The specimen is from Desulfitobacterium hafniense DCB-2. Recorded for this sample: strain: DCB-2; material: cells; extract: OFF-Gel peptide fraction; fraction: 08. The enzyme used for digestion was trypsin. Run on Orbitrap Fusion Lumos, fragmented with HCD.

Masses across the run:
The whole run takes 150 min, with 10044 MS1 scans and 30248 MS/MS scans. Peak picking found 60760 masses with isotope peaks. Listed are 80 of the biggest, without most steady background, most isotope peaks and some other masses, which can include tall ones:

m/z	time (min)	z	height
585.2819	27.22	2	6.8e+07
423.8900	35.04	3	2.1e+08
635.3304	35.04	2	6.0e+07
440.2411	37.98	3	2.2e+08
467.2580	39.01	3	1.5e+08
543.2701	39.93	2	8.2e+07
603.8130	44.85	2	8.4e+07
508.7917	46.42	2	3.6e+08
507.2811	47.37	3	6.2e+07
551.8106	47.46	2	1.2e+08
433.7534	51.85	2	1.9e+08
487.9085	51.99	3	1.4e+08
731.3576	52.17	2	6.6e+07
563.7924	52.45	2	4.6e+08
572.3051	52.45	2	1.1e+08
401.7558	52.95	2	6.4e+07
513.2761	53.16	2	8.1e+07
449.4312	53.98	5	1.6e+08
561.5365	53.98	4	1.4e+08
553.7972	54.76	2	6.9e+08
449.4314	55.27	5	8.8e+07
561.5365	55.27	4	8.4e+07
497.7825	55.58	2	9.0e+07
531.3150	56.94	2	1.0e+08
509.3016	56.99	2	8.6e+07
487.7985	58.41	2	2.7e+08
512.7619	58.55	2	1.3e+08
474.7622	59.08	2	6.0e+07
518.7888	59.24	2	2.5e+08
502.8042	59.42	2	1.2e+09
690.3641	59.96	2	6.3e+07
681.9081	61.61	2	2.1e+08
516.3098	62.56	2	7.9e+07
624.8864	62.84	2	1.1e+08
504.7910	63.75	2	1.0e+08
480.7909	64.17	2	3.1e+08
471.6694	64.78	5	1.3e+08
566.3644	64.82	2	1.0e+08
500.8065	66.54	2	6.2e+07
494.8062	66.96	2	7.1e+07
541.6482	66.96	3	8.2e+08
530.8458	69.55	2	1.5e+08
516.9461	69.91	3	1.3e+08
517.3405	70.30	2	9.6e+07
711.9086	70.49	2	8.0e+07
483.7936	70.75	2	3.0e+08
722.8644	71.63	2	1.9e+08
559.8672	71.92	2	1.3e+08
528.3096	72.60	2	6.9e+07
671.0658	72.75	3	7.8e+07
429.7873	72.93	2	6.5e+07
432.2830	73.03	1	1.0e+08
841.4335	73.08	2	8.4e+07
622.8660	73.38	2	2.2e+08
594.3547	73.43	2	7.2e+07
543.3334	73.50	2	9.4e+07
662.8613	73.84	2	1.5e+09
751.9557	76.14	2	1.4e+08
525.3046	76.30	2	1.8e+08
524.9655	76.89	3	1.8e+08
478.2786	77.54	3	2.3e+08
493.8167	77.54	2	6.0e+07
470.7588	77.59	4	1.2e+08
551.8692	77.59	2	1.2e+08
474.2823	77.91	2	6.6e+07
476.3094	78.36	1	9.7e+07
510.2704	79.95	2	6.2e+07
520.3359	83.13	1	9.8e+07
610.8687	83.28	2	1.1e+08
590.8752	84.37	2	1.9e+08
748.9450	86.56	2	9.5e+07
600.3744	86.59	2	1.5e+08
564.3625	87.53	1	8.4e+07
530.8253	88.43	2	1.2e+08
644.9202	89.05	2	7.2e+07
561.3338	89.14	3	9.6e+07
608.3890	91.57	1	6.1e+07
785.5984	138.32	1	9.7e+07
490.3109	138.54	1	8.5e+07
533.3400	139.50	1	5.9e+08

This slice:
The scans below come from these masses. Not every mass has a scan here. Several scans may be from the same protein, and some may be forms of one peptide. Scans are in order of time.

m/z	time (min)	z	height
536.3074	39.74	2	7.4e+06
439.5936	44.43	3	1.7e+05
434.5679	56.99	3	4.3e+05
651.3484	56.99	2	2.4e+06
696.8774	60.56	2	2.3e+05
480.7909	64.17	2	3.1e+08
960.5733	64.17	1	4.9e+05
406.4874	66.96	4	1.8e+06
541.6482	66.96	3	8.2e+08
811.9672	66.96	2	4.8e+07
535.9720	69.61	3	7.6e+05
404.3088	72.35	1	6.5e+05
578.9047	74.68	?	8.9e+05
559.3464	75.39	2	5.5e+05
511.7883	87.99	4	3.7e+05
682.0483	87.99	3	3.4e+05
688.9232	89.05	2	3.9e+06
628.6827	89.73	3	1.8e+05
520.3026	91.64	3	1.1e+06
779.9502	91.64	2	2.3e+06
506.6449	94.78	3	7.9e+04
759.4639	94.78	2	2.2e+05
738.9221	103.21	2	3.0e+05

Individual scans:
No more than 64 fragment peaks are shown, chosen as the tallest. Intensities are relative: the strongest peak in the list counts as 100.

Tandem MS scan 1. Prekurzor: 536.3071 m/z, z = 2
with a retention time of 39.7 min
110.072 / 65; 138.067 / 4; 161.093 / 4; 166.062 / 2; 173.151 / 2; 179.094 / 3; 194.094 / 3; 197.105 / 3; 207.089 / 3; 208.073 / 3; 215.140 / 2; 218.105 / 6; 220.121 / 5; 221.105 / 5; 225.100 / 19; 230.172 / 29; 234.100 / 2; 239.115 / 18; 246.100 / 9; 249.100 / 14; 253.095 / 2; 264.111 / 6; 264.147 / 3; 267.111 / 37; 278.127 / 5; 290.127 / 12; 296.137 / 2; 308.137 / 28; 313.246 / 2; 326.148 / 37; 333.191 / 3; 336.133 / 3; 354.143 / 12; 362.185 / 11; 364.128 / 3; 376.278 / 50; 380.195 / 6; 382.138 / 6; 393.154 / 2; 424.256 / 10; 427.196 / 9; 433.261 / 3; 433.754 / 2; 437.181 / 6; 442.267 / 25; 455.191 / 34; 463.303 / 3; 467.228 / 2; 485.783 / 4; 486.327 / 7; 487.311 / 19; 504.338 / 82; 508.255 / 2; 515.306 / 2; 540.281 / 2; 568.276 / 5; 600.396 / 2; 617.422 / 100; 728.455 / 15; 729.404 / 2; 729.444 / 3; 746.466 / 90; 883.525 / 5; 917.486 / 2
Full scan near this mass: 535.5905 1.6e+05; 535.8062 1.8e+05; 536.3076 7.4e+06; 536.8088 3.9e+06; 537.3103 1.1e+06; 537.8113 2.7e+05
What each peak is: 110.072 is H immonium; 161.093 is a2; 197.105 is internal-SH-CO; 207.089 is internal-SH-H2O; 225.100 is internal-SH; 230.172 is intact tag; 239.115 is internal-HE-CO; 249.100 is internal-HE-H2O; 267.111 is internal-HE; 308.137 is b3-H2O; 326.148 is b3; 336.133 is internal-SHE-H2O; 354.143 is internal-SHE; 362.185 is internal-HEI-H2O; 376.278 is y1; 380.195 is internal-HEI; 427.196 is a4; 433.261 is y5-H2O^2; 433.754 is y5-NH3^2; 437.181 is b4-H2O; 442.267 is y5^2; 455.191 is b4; 467.228 is internal-SHEI; 485.783 is y6^2; 486.327 is y2-H2O; 487.311 is y2-NH3; 504.338 is y2; 508.255 is internal-HEIQ; 540.281 is a5; 568.276 is b5; 600.396 is y3-NH3; 617.422 is y3; 728.455 is y4-H2O; 729.444 is y4-NH3; 746.466 is y4; 883.525 is y5
Sequence: TSHEIQK[TMT6plex], firm

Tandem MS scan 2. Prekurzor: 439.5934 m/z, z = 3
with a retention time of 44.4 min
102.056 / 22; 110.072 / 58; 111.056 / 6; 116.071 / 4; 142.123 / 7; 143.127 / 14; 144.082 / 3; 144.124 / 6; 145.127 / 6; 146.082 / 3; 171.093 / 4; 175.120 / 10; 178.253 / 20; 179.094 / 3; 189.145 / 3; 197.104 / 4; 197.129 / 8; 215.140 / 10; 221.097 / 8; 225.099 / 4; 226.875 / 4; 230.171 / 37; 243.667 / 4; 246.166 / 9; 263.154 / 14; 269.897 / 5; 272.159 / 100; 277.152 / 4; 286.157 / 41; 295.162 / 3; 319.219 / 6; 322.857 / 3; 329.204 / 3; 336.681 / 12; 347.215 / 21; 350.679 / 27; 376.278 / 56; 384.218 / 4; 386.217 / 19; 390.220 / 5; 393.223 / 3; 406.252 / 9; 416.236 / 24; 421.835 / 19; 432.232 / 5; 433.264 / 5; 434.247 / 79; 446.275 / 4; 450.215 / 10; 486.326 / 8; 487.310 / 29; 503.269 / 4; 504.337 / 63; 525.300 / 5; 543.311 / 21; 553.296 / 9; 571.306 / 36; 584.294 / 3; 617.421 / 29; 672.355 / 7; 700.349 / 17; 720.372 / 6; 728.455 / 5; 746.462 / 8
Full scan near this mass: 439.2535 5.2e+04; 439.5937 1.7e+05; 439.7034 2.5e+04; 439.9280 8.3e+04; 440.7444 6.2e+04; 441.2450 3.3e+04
What each peak is: nothing assigned
Sequence: no confident match

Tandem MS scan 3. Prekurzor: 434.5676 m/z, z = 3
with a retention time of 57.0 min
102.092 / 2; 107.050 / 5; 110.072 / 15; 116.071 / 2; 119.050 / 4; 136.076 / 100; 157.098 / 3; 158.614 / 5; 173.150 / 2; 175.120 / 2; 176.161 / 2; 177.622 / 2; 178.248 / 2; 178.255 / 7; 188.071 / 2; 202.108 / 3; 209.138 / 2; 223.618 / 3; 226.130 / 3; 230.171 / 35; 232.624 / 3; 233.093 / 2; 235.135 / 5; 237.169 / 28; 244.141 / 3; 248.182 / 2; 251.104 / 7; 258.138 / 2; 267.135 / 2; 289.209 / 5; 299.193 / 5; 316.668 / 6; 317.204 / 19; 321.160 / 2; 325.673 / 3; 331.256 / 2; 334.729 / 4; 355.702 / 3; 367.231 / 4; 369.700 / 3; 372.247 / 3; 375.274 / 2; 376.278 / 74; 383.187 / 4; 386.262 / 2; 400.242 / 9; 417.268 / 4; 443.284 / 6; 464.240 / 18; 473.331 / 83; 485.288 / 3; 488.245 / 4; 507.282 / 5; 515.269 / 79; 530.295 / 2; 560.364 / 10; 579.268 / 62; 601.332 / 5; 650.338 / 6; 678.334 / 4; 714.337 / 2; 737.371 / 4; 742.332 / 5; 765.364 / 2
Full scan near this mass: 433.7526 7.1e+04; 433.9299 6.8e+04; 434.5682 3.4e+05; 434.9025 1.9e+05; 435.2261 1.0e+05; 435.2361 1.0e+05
What each peak is: 136.076 is Y immonium; 230.171 is intact tag; 233.093 is internal-YS-H2O; 237.169 is y2^2; 251.104 is internal-YS; 289.209 is a1; 317.204 is b1; 376.278 is y1; 400.242 is b2-CH4SO; 464.240 is b2; 473.331 is y2; 515.269 is b3-CH4SO; 560.364 is y3; 579.268 is b3; 678.334 is b4-CH4SO; 714.337 is a4; 742.332 is b4; 765.364 is b5-CH4SO
Sequence: [TMT6plex]-SM[Oxidation]DYSPK[TMT6plex], firm

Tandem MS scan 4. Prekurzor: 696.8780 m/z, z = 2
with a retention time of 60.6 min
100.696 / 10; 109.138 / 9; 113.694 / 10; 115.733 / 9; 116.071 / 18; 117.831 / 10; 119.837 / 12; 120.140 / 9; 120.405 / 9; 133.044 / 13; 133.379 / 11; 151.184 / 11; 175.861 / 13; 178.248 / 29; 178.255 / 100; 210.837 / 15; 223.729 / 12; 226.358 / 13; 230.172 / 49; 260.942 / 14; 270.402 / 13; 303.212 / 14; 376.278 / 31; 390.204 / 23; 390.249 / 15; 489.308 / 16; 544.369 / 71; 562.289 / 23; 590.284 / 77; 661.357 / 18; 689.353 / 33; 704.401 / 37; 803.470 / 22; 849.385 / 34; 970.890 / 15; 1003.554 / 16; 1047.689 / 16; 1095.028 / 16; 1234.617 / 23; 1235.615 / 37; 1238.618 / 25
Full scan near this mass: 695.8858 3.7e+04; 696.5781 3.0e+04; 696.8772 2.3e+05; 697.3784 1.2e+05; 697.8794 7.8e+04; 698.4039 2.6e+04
What each peak is: 133.044 is C(cam) immonium; 230.172 is intact tag; 376.278 is y1; 390.204 is b1; 544.369 is y3; 562.289 is a3; 590.284 is b3; 661.357 is a4; 689.353 is b4; 704.401 is y4; 803.470 is y5; 849.385 is b5; 1003.554 is y7
Sequence: [TMT6plex]-C[Carbamidomethyl]AEVC[Carbamidomethyl]PAK[TMT6plex], firm

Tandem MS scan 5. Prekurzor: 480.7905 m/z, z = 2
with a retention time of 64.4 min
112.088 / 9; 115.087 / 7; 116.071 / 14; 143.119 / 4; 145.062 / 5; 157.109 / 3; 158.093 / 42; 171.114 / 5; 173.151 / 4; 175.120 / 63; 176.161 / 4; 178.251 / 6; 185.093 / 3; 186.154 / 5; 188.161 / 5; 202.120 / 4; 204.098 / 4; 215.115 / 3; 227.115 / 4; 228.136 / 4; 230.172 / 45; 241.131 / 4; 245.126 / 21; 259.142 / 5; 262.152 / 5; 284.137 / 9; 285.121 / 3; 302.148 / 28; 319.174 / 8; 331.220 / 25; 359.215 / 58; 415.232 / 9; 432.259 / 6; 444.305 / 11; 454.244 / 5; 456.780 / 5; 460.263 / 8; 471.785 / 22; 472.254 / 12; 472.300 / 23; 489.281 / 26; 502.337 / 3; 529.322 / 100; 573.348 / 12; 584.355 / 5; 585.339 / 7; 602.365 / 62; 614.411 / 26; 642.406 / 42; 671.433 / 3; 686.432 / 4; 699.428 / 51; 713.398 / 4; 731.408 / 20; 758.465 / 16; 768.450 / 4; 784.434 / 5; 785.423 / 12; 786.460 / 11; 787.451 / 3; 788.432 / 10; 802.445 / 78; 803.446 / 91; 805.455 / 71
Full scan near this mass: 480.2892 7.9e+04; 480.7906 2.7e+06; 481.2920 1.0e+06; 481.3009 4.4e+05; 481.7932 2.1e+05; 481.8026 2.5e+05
What each peak is: 112.088 is R-NH3 immonium; 143.119 is internal-IG-CO; 145.062 is internal-GS; 157.109 is y1-H2O; 158.093 is y1-NH3; 171.114 is internal-IG; 175.120 is y1; 228.136 is internal-GLG; 230.172 is intact tag; 245.126 is y2-NH3; 262.152 is y2; 302.148 is y3-NH3; 319.174 is y3; 331.220 is a1; 359.215 is b1; 415.232 is y4-NH3; 432.259 is y4; 444.305 is a2; 471.785 is precursor-H2O^2; 472.254 is y5-NH3; 472.300 is b2; 489.281 is y5; 529.322 is b3; 584.355 is y6-H2O; 585.339 is y6-NH3; 602.365 is y6; 614.411 is a4; 642.406 is b4; 671.433 is a5; 699.428 is b5; 758.465 is a6; 768.450 is b6-H2O; 786.460 is b6
Sequence: [TMT6plex]-EIGLGSR, firm

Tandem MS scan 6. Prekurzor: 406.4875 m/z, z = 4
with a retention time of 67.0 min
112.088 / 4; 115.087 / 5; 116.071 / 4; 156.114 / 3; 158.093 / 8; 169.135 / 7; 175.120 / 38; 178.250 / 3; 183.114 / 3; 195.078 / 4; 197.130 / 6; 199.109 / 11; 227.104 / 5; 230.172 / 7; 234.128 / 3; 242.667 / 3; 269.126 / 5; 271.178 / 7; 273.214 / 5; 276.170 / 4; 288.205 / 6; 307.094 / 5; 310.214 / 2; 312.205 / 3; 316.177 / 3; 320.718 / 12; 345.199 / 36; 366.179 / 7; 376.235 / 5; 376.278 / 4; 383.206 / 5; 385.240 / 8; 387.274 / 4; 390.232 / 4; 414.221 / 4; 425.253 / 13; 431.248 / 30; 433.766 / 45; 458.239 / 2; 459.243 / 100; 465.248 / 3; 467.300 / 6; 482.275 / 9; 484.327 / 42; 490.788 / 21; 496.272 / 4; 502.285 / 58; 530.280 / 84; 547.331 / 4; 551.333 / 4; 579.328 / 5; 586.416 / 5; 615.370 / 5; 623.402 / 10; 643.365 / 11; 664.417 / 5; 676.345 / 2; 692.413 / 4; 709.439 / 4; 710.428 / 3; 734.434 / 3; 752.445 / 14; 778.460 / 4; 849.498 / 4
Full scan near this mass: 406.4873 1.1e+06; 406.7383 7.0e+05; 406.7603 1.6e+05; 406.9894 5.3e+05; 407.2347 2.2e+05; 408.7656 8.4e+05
What each peak is: 112.088 is R-NH3 immonium; 158.093 is y1-NH3; 169.135 is internal-PV-CO; 175.120 is y1; 197.130 is internal-PV; 199.109 is internal-PE-CO; 227.104 is internal-PE; 230.172 is intact tag; 242.667 is y4^2; 271.178 is y2-NH3; 288.205 is y2; 310.214 is internal-PVL; 312.205 is y5-NH3^2; 320.718 is y5^2; 345.199 is b1; 376.235 is y6-H2O^2; 383.206 is internal-PER; 385.240 is y6^2; 387.274 is y3; 425.253 is y7-NH3^2; 431.248 is a2; 433.766 is y7^2; 459.243 is b2; 467.300 is y4-NH3; 482.275 is y8-NH3^2; 484.327 is y4; 490.788 is y8^2; 502.285 is a3; 530.280 is b3; 547.331 is y9^2; 579.328 is internal-PERPV; 615.370 is a4; 623.402 is y5-NH3; 643.365 is b4; 692.413 is internal-PERPVL; 752.445 is y6-NH3; 849.498 is y7-NH3
Sequence: [TMT6plex]-DNALNPERPVLR, firm

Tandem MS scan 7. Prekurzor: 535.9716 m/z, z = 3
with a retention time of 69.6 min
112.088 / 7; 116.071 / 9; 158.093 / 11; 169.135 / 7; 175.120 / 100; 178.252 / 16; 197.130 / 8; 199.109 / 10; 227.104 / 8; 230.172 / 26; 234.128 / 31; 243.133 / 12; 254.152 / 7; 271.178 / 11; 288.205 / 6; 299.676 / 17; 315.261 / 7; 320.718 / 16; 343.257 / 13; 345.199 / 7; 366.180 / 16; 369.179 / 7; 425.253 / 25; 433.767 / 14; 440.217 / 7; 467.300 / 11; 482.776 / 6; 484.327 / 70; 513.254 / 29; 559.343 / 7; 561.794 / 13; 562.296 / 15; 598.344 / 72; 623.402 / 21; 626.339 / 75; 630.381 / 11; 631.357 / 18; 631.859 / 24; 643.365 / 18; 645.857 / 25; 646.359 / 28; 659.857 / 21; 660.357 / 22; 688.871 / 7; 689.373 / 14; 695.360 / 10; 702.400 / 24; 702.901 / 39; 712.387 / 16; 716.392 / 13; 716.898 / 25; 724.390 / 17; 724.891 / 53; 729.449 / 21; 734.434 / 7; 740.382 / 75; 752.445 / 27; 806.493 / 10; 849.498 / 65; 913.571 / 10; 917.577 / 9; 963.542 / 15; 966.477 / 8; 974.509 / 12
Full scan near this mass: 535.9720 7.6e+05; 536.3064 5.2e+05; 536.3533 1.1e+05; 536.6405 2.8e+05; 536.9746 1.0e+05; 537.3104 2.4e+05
Compared with scan 6, this peptide measures about 17.03 Da lighter. The peaks in common include that scan's b1, y1, y2, y4, y5^2 and y7^2. Shifted by that mass: that scan's b3 to 513.254, b4 to 626.339.
What each peak is: 112.088 is R-NH3 immonium; 158.093 is y1-NH3; 169.135 is internal-PV-CO; 175.120 is y1; 197.130 is internal-PV; 199.109 is internal-PE-CO; 227.104 is internal-PE; 230.172 is intact tag; 271.178 is y2-NH3; 288.205 is y2; 320.718 is y5^2; 345.199 is b1; 425.253 is y7-NH3^2; 433.767 is y7^2; 467.300 is y4-NH3; 484.327 is y4; 513.254 is b3; 561.794 is b8^2; 562.296 is b8^2 isotope; 598.344 is a4; 623.402 is y5-NH3; 626.339 is b4; 631.357 is y11^2; 631.859 is y11^2 isotope; 659.857 is b10^2; 660.357 is b10^2 isotope; 712.387 is a5; 716.392 is b11^2; 740.382 is b5; 752.445 is y6-NH3; 849.498 is y7-NH3; 963.542 is y8-NH3; 966.477 is b7
Sequence: [TMT6plex]-DN[Ammonia-loss]ALNPERPVLR, good

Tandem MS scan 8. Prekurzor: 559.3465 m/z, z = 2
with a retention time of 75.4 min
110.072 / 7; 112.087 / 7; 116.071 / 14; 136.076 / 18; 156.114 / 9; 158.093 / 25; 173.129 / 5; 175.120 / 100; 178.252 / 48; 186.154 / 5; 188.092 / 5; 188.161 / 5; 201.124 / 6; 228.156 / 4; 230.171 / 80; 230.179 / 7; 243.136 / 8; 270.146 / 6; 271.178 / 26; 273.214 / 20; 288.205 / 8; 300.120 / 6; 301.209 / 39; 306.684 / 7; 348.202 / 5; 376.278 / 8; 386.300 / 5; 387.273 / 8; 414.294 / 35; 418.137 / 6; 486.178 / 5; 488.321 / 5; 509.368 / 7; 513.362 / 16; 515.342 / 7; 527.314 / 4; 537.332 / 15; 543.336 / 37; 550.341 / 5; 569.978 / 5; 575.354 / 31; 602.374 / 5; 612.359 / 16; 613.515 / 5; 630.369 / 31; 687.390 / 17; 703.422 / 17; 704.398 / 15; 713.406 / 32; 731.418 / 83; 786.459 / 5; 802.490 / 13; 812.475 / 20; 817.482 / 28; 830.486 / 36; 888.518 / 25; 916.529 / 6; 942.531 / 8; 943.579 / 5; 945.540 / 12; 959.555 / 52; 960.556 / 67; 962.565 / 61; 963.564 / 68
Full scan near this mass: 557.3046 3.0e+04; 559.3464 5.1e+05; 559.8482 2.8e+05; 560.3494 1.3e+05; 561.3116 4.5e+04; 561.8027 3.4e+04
What each peak is: 112.087 is R-NH3 immonium; 158.093 is y1-NH3; 173.129 is internal-TV-CO; 175.120 is y1; 201.124 is internal-TV; 230.171 is intact tag; 243.136 is internal-LE; 271.178 is y2-NH3; 273.214 is a1; 288.205 is y2; 301.209 is b1; 386.300 is a2; 387.273 is y3; 414.294 is b2; 488.321 is y4; 515.342 is a3; 543.336 is b3; 550.341 is precursor-H2O^2; 575.354 is y5; 602.374 is a4; 612.359 is b4-H2O; 630.369 is b4; 703.422 is a5; 704.398 is y6; 713.406 is b5-H2O; 731.418 is b5; 802.490 is a6; 812.475 is b6-H2O; 817.482 is y7; 830.486 is b6; 943.579 is b7
Sequence: [TMT6plex]-ALESTVLR, firm

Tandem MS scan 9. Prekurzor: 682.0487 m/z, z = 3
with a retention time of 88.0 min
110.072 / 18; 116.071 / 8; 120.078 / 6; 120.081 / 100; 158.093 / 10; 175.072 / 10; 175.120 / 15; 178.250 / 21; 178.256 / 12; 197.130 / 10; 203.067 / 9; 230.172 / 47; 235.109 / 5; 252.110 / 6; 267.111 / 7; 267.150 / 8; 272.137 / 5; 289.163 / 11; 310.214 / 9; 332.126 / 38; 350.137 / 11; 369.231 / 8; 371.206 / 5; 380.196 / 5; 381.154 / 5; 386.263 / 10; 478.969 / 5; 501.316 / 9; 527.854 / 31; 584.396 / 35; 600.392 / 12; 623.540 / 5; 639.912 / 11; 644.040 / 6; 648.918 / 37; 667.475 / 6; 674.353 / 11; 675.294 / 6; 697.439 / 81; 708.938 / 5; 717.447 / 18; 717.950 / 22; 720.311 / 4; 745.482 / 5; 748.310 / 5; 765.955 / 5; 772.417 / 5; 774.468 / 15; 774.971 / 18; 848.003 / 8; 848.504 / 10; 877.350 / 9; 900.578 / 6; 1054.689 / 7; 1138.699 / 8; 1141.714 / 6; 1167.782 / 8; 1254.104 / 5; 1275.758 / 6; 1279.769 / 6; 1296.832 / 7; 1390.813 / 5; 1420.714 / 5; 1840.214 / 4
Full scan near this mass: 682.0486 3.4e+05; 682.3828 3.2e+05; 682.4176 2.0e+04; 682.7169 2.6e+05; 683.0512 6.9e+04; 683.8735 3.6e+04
What each peak is: 110.072 is H immonium; 120.081 is F immonium; 158.093 is y1-NH3; 175.072 is a2; 175.120 is y1; 197.130 is internal-PV; 203.067 is b2; 230.172 is intact tag; 235.109 is internal-SF; 252.110 is internal-NH; 267.111 is internal-HE; 272.137 is y3-NH3; 289.163 is y3; 310.214 is internal-PVI; 332.126 is b3-H2O; 350.137 is b3; 371.206 is y4-NH3; 380.196 is internal-HEI; 381.154 is internal-NHE; 501.316 is y5; 527.854 is y8^2; 584.396 is y9^2; 600.392 is y6; 639.912 is y10-H2O^2; 648.918 is y10^2; 667.475 is internal-IK[TMT6plex]PV; 674.353 is b9^2; 697.439 is y7; 708.938 is y11-NH3^2; 717.447 is y11^2; 717.950 is y11^2 isotope; 720.311 is a6; 748.310 is b6; 765.955 is y12-NH3^2; 772.417 is b11^2; 774.468 is y12^2; 774.971 is y12^2 isotope; 848.003 is y13^2; 848.504 is y13^2 isotope; 877.350 is b7; 1054.689 is y8; 1167.782 is y9; 1296.832 is y10
Sequence: DSFFNHEIK[TMT6plex]PVIVGGR, firm

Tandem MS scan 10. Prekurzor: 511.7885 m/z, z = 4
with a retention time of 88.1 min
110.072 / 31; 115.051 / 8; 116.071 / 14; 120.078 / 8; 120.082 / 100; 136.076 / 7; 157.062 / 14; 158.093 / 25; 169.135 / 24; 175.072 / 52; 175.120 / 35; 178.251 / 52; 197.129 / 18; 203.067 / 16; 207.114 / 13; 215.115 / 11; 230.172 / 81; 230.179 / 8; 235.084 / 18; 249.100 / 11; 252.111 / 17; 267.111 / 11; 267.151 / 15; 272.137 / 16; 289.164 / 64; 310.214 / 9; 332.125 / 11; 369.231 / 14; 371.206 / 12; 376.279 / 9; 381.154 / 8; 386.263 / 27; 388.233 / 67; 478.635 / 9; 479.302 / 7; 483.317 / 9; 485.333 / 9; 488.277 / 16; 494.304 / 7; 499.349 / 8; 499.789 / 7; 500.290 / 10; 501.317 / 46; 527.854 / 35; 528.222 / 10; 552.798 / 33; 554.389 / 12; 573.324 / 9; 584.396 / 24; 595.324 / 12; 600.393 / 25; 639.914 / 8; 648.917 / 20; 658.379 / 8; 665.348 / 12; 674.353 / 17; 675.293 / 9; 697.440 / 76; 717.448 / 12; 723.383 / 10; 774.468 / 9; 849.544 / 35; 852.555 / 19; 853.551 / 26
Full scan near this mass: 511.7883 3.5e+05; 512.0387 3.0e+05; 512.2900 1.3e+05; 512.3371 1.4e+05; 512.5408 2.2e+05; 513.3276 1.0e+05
The same neutral mass as scan 9, at another charge and at about the same time. The peaks in common include that scan's y3, y5, y7, y8^2, y9^2, y10^2, y11^2 and y12^2.
What each peak is: 110.072 is H immonium; 115.051 is internal-GG; 120.082 is F immonium; 158.093 is y1-NH3; 169.135 is internal-PV-CO; 175.072 is a2; 175.120 is y1; 197.129 is internal-PV; 203.067 is b2; 215.115 is y2-NH3; 230.172 is intact tag; 249.100 is internal-HE-H2O; 252.111 is internal-NH; 267.111 is internal-HE; 272.137 is y3-NH3; 289.164 is y3; 310.214 is internal-PVI; 332.125 is b3-H2O; 371.206 is y4-NH3; 381.154 is internal-NHE; 388.233 is y4; 478.635 is y11^3; 501.317 is y5; 527.854 is y8^2; 528.222 is internal-FNHE; 554.389 is internal-K[TMT6plex]PV; 584.396 is y9^2; 600.393 is internal-EIK[TMT6plex]; 639.914 is y10-H2O^2; 648.917 is y10^2; 665.348 is b9-H2O^2; 674.353 is b9^2; 697.440 is y7; 717.448 is y11^2; 774.468 is y12^2
Sequence: DSFFNHEIK[TMT6plex]PVIVGGR, firm

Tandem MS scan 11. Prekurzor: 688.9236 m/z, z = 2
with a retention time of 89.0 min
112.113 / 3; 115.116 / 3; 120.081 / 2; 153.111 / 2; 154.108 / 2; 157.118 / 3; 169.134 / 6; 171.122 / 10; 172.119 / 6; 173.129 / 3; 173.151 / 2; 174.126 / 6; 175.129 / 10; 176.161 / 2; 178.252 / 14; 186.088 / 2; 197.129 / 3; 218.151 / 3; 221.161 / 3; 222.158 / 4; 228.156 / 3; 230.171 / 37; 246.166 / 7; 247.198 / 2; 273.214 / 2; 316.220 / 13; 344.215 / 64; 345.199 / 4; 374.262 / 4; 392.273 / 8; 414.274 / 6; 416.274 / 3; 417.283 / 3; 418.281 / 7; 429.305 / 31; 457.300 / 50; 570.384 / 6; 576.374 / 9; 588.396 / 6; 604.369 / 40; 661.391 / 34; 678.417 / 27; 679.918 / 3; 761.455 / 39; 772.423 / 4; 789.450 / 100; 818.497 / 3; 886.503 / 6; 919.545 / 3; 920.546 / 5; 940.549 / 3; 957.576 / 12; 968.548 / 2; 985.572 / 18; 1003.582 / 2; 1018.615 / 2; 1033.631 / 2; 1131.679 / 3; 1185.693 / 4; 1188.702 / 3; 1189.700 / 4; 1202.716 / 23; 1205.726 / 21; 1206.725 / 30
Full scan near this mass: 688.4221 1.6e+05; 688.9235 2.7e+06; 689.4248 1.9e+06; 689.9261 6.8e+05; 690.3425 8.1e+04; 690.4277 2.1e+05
What each peak is: 120.081 is F immonium; 186.088 is internal-GQ; 230.171 is intact tag; 316.220 is a1; 344.215 is b1; 429.305 is a2; 457.300 is b2; 570.384 is y3-H2O; 576.374 is a3; 588.396 is y3; 604.369 is b3; 661.391 is b4; 679.918 is precursor-H2O^2; 761.455 is a5; 772.423 is b5-NH3; 789.450 is b5; 920.546 is y6; 1033.631 is y7
Sequence: [TMT6plex]-NIFGQP[Oxidation]VK[TMT6plex], tentative

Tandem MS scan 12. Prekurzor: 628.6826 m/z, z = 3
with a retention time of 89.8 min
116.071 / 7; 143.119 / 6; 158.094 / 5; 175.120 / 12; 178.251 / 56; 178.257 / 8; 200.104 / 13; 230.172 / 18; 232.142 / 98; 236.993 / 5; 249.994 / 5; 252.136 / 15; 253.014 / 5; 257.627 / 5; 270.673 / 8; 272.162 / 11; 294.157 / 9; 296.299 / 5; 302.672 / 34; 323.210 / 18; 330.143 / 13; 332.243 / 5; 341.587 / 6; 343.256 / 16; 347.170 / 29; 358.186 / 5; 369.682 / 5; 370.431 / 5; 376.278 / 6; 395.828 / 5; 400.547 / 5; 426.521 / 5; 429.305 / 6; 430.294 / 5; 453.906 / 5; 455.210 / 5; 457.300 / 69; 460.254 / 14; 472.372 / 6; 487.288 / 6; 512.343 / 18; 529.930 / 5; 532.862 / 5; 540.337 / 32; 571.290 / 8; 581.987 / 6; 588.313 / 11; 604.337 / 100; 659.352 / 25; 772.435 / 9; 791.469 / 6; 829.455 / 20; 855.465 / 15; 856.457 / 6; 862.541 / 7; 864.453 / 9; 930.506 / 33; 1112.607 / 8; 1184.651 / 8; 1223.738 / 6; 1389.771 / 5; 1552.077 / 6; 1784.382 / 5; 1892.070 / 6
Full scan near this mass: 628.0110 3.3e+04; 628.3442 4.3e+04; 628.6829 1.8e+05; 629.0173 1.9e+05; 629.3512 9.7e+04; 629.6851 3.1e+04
What each peak is: 158.094 is y1-NH3; 175.120 is y1; 200.104 is internal-AQ; 230.172 is intact tag; 232.142 is y2; 252.136 is internal-PPG; 272.162 is internal-TGL; 330.143 is y3-NH3; 343.256 is b1; 347.170 is y3; 429.305 is a2; 457.300 is b2; 460.254 is y4; 540.337 is b3-CH4SO; 571.290 is y5-NH3; 588.313 is y5; 604.337 is b3; 659.352 is y6; 772.435 is y7; 791.469 is b6-CH4SO; 829.455 is y8; 855.465 is b6; 930.506 is y9; 1112.607 is b9
Sequence: [TMT6plex]-LNM[Oxidation]PPGVTGLAQIN[Deamidated]GR, firm

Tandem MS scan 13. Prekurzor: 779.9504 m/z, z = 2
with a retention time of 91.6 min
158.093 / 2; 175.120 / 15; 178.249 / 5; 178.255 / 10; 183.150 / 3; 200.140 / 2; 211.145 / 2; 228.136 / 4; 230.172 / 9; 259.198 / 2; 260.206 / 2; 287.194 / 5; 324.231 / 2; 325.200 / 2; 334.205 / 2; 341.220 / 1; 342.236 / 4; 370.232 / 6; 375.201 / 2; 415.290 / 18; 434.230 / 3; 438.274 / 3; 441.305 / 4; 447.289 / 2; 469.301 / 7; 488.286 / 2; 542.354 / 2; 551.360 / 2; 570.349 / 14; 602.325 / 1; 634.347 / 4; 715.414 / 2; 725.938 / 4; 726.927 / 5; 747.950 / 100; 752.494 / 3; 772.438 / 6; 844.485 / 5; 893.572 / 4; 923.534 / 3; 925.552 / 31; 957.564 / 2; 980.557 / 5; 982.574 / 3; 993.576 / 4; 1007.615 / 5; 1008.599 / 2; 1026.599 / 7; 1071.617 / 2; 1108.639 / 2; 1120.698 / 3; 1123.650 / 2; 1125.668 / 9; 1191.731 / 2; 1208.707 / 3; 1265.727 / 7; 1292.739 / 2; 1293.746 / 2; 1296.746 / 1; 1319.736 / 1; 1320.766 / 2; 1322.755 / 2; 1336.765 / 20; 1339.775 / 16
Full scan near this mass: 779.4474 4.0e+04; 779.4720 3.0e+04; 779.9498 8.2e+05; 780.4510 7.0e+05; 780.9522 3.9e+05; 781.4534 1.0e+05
What each peak is: 158.093 is y1-NH3; 175.120 is y1; 230.172 is intact tag; 259.198 is a1; 287.194 is b1; 324.231 is internal-PII; 341.220 is internal-IIN; 370.232 is b2-CH4SO; 375.201 is y3; 434.230 is b2; 438.274 is internal-PIIN; 469.301 is b3-CH4SO; 488.286 is y4; 551.360 is internal-PIINL; 570.349 is b4-CH4SO; 602.325 is y5; 634.347 is b4; 715.414 is y6; 747.950 is precursor-CH4SO^2; 844.485 is b6; 893.572 is b7-CH4SO; 925.552 is y8; 957.564 is b7; 1007.615 is b8-CH4SO; 1008.599 is y9-H2O; 1026.599 is y9; 1071.617 is b8; 1108.639 is y10-NH3; 1120.698 is b9-CH4SO; 1125.668 is y10; 1191.731 is b10-CH4SO; 1208.707 is y11-CH4SO
Sequence: [TMT6plex]-GM[Oxidation]VTPIINLAER, firm

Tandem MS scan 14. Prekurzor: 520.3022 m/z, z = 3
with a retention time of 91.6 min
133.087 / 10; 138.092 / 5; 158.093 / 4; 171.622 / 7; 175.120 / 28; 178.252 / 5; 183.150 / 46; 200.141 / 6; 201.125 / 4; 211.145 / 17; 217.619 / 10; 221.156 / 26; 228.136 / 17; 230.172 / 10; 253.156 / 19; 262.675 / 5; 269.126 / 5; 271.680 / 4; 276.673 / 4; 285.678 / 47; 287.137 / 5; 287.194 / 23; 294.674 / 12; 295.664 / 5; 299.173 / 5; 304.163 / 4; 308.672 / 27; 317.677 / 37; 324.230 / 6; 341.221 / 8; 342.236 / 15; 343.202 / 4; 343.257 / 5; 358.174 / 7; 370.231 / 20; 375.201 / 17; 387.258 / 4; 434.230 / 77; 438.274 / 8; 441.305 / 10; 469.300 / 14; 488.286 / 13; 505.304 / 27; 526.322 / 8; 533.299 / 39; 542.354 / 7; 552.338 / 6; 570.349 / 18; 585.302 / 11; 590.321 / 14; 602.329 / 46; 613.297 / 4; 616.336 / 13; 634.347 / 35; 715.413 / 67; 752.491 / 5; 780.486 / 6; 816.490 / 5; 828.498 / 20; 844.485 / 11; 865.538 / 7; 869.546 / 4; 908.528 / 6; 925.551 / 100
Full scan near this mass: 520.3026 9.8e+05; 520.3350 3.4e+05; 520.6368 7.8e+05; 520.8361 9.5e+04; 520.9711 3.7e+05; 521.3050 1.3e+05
Same neutral mass as scan 13, at another charge and at about the same time. Shared peaks include that scan's b4, b6, y1, y3, y4, y5, y6 and y8.
What each peak is: 158.093 is y1-NH3; 175.120 is y1; 183.150 is internal-PI-CO; 200.141 is internal-IN-CO; 201.125 is internal-VT; 211.145 is internal-PI; 228.136 is internal-IN; 230.172 is intact tag; 287.137 is y2-NH3; 287.194 is b1; 299.173 is internal-NLA; 304.163 is y2; 324.230 is internal-PII; 341.221 is internal-IIN; 358.174 is y3-NH3; 370.231 is b2-CH4SO; 375.201 is y3; 434.230 is b2; 438.274 is internal-PIIN; 469.300 is b3-CH4SO; 488.286 is y4; 505.304 is a3; 533.299 is b3; 570.349 is b4-CH4SO; 585.302 is y5-NH3; 602.329 is y5; 616.336 is b4-H2O; 634.347 is b4; 715.413 is y6; 780.486 is b6-CH4SO; 816.490 is a6; 828.498 is y7; 844.485 is b6; 908.528 is y8-NH3; 925.551 is y8
Sequence: [TMT6plex]-GM[Oxidation]VTPIINLAER, firm

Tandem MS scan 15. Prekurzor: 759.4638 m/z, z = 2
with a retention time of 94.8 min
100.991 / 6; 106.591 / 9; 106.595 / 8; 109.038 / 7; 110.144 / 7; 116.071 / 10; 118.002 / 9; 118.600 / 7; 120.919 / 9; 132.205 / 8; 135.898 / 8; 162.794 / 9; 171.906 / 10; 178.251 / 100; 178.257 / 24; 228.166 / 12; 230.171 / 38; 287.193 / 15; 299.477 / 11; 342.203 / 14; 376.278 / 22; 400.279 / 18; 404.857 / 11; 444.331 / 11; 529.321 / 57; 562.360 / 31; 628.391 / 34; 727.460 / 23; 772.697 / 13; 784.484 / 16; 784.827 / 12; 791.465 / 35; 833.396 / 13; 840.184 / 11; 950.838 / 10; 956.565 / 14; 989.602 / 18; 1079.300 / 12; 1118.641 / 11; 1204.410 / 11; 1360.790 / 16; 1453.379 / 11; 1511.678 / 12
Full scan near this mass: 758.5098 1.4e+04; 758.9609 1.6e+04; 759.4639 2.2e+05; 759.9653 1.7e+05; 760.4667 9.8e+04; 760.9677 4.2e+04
What each peak is: 230.171 is intact tag; 287.193 is b1; 342.203 is internal-IEV; 376.278 is y1; 400.279 is b2; 529.321 is b3; 562.360 is y2; 628.391 is b4; 727.460 is b5; 784.484 is b6; 791.465 is y5; 956.565 is b8; 989.602 is y7; 1118.641 is y8
Sequence: [TMT6plex]-GIEVVGTAWK[TMT6plex], firm

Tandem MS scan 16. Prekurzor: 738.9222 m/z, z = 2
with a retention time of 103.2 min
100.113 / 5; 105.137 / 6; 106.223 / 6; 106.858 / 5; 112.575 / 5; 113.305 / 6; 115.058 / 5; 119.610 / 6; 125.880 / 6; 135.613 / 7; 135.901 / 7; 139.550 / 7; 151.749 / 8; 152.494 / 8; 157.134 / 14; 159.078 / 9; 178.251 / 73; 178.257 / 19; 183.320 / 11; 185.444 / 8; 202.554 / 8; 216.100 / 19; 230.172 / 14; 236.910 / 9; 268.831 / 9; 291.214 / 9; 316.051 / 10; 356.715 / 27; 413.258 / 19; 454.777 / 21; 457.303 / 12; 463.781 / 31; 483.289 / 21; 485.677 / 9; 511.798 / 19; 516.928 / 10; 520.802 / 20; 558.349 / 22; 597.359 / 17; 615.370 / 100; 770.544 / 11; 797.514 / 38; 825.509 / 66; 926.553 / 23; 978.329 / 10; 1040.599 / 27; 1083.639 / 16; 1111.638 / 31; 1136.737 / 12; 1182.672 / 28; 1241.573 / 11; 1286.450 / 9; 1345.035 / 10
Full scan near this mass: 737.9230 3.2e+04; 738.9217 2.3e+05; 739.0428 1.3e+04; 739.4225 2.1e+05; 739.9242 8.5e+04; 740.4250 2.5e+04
What each peak is: 216.100 is internal-GGT; 230.172 is intact tag; 457.303 is b3; 558.349 is b4; 597.359 is b5-H2O; 615.370 is b5; 797.514 is a7; 825.509 is b7; 926.553 is b8; 1040.599 is b10; 1083.639 is a11; 1111.638 is b11; 1182.672 is b12
Sequence: [TMT6plex]-IGGTGPLTGGAAIY, firm

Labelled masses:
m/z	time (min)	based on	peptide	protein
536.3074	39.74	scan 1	TSHEIQK[TMT6plex]	Pyruvate:ferredoxin oxidoreductase (B8FY18)
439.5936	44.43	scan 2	no label	-
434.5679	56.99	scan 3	[TMT6plex]-SM[Oxidation]DYSPK[TMT6plex]	Extracellular ligand-binding receptor (B8G0I4)
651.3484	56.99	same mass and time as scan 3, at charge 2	[TMT6plex]-SM[Oxidation]DYSPK[TMT6plex]	Extracellular ligand-binding receptor (B8G0I4)
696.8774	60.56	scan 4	[TMT6plex]-C[Carbamidomethyl]AEVC[Carbamidomethyl]PAK[TMT6plex]	Pyruvate:ferredoxin oxidoreductase (B8FY18)
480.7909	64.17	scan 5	[TMT6plex]-EIGLGSR	Pyruvate:ferredoxin oxidoreductase (B8FY18)
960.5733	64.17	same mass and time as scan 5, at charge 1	[TMT6plex]-EIGLGSR	Pyruvate:ferredoxin oxidoreductase (B8FY18)
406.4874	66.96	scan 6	[TMT6plex]-DNALNPERPVLR	Pyruvate:ferredoxin oxidoreductase (B8FY18)
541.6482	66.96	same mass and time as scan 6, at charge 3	[TMT6plex]-DNALNPERPVLR	Pyruvate:ferredoxin oxidoreductase (B8FY18)
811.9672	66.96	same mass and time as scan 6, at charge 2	[TMT6plex]-DNALNPERPVLR	Pyruvate:ferredoxin oxidoreductase (B8FY18)
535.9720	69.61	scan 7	[TMT6plex]-DN[Ammonia-loss]ALNPERPVLR	Pyruvate:ferredoxin oxidoreductase (B8FY18)
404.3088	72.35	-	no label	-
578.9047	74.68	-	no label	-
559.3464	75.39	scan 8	[TMT6plex]-ALESTVLR	Diguanylate cyclase and metal dependent phosphohydrolase (B8FWR8)
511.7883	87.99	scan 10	DSFFNHEIK[TMT6plex]PVIVGGR	Pyruvate:ferredoxin oxidoreductase (B8FY18)
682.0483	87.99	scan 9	DSFFNHEIK[TMT6plex]PVIVGGR	Pyruvate:ferredoxin oxidoreductase (B8FY18)
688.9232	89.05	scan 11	[TMT6plex]-NIFGQP[Oxidation]VK[TMT6plex] (only a guess)	Pyruvate:ferredoxin oxidoreductase (B8FY18), if the peptide is right
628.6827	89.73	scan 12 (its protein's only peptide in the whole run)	[TMT6plex]-LNM[Oxidation]PPGVTGLAQIN[Deamidated]GR	Undecaprenyl-phosphate galactose phosphotransferase (B8FWK3) (rests on one peptide)
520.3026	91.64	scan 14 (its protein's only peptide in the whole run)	[TMT6plex]-GM[Oxidation]VTPIINLAER	CheW protein (B8FPD4) (rests on one peptide)
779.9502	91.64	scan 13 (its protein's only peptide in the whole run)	[TMT6plex]-GM[Oxidation]VTPIINLAER	CheW protein (B8FPD4) (rests on one peptide)
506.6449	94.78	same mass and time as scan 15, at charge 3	[TMT6plex]-GIEVVGTAWK[TMT6plex]	DSY3155
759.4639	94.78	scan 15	[TMT6plex]-GIEVVGTAWK[TMT6plex]	DSY3155
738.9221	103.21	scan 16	[TMT6plex]-IGGTGPLTGGAAIY	Extracellular ligand-binding receptor (B8G0I4)

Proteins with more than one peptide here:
- Scans 1, 4, 5, 6, 7, 9 and 10: 5 peptides of Pyruvate:ferredoxin oxidoreductase (Dhaf_0054, B8FY18). These scans cover residues 175-181, 204-215, 345-360, 549-555 and 753-760 of its 1176 residues. Scan 11 may belong here too.
- Scans 3 and 16: 2 peptides of Extracellular ligand-binding receptor (Dhaf_4926, B8G0I4). These scans cover residues 49-62 and 257-263 of its 396 residues.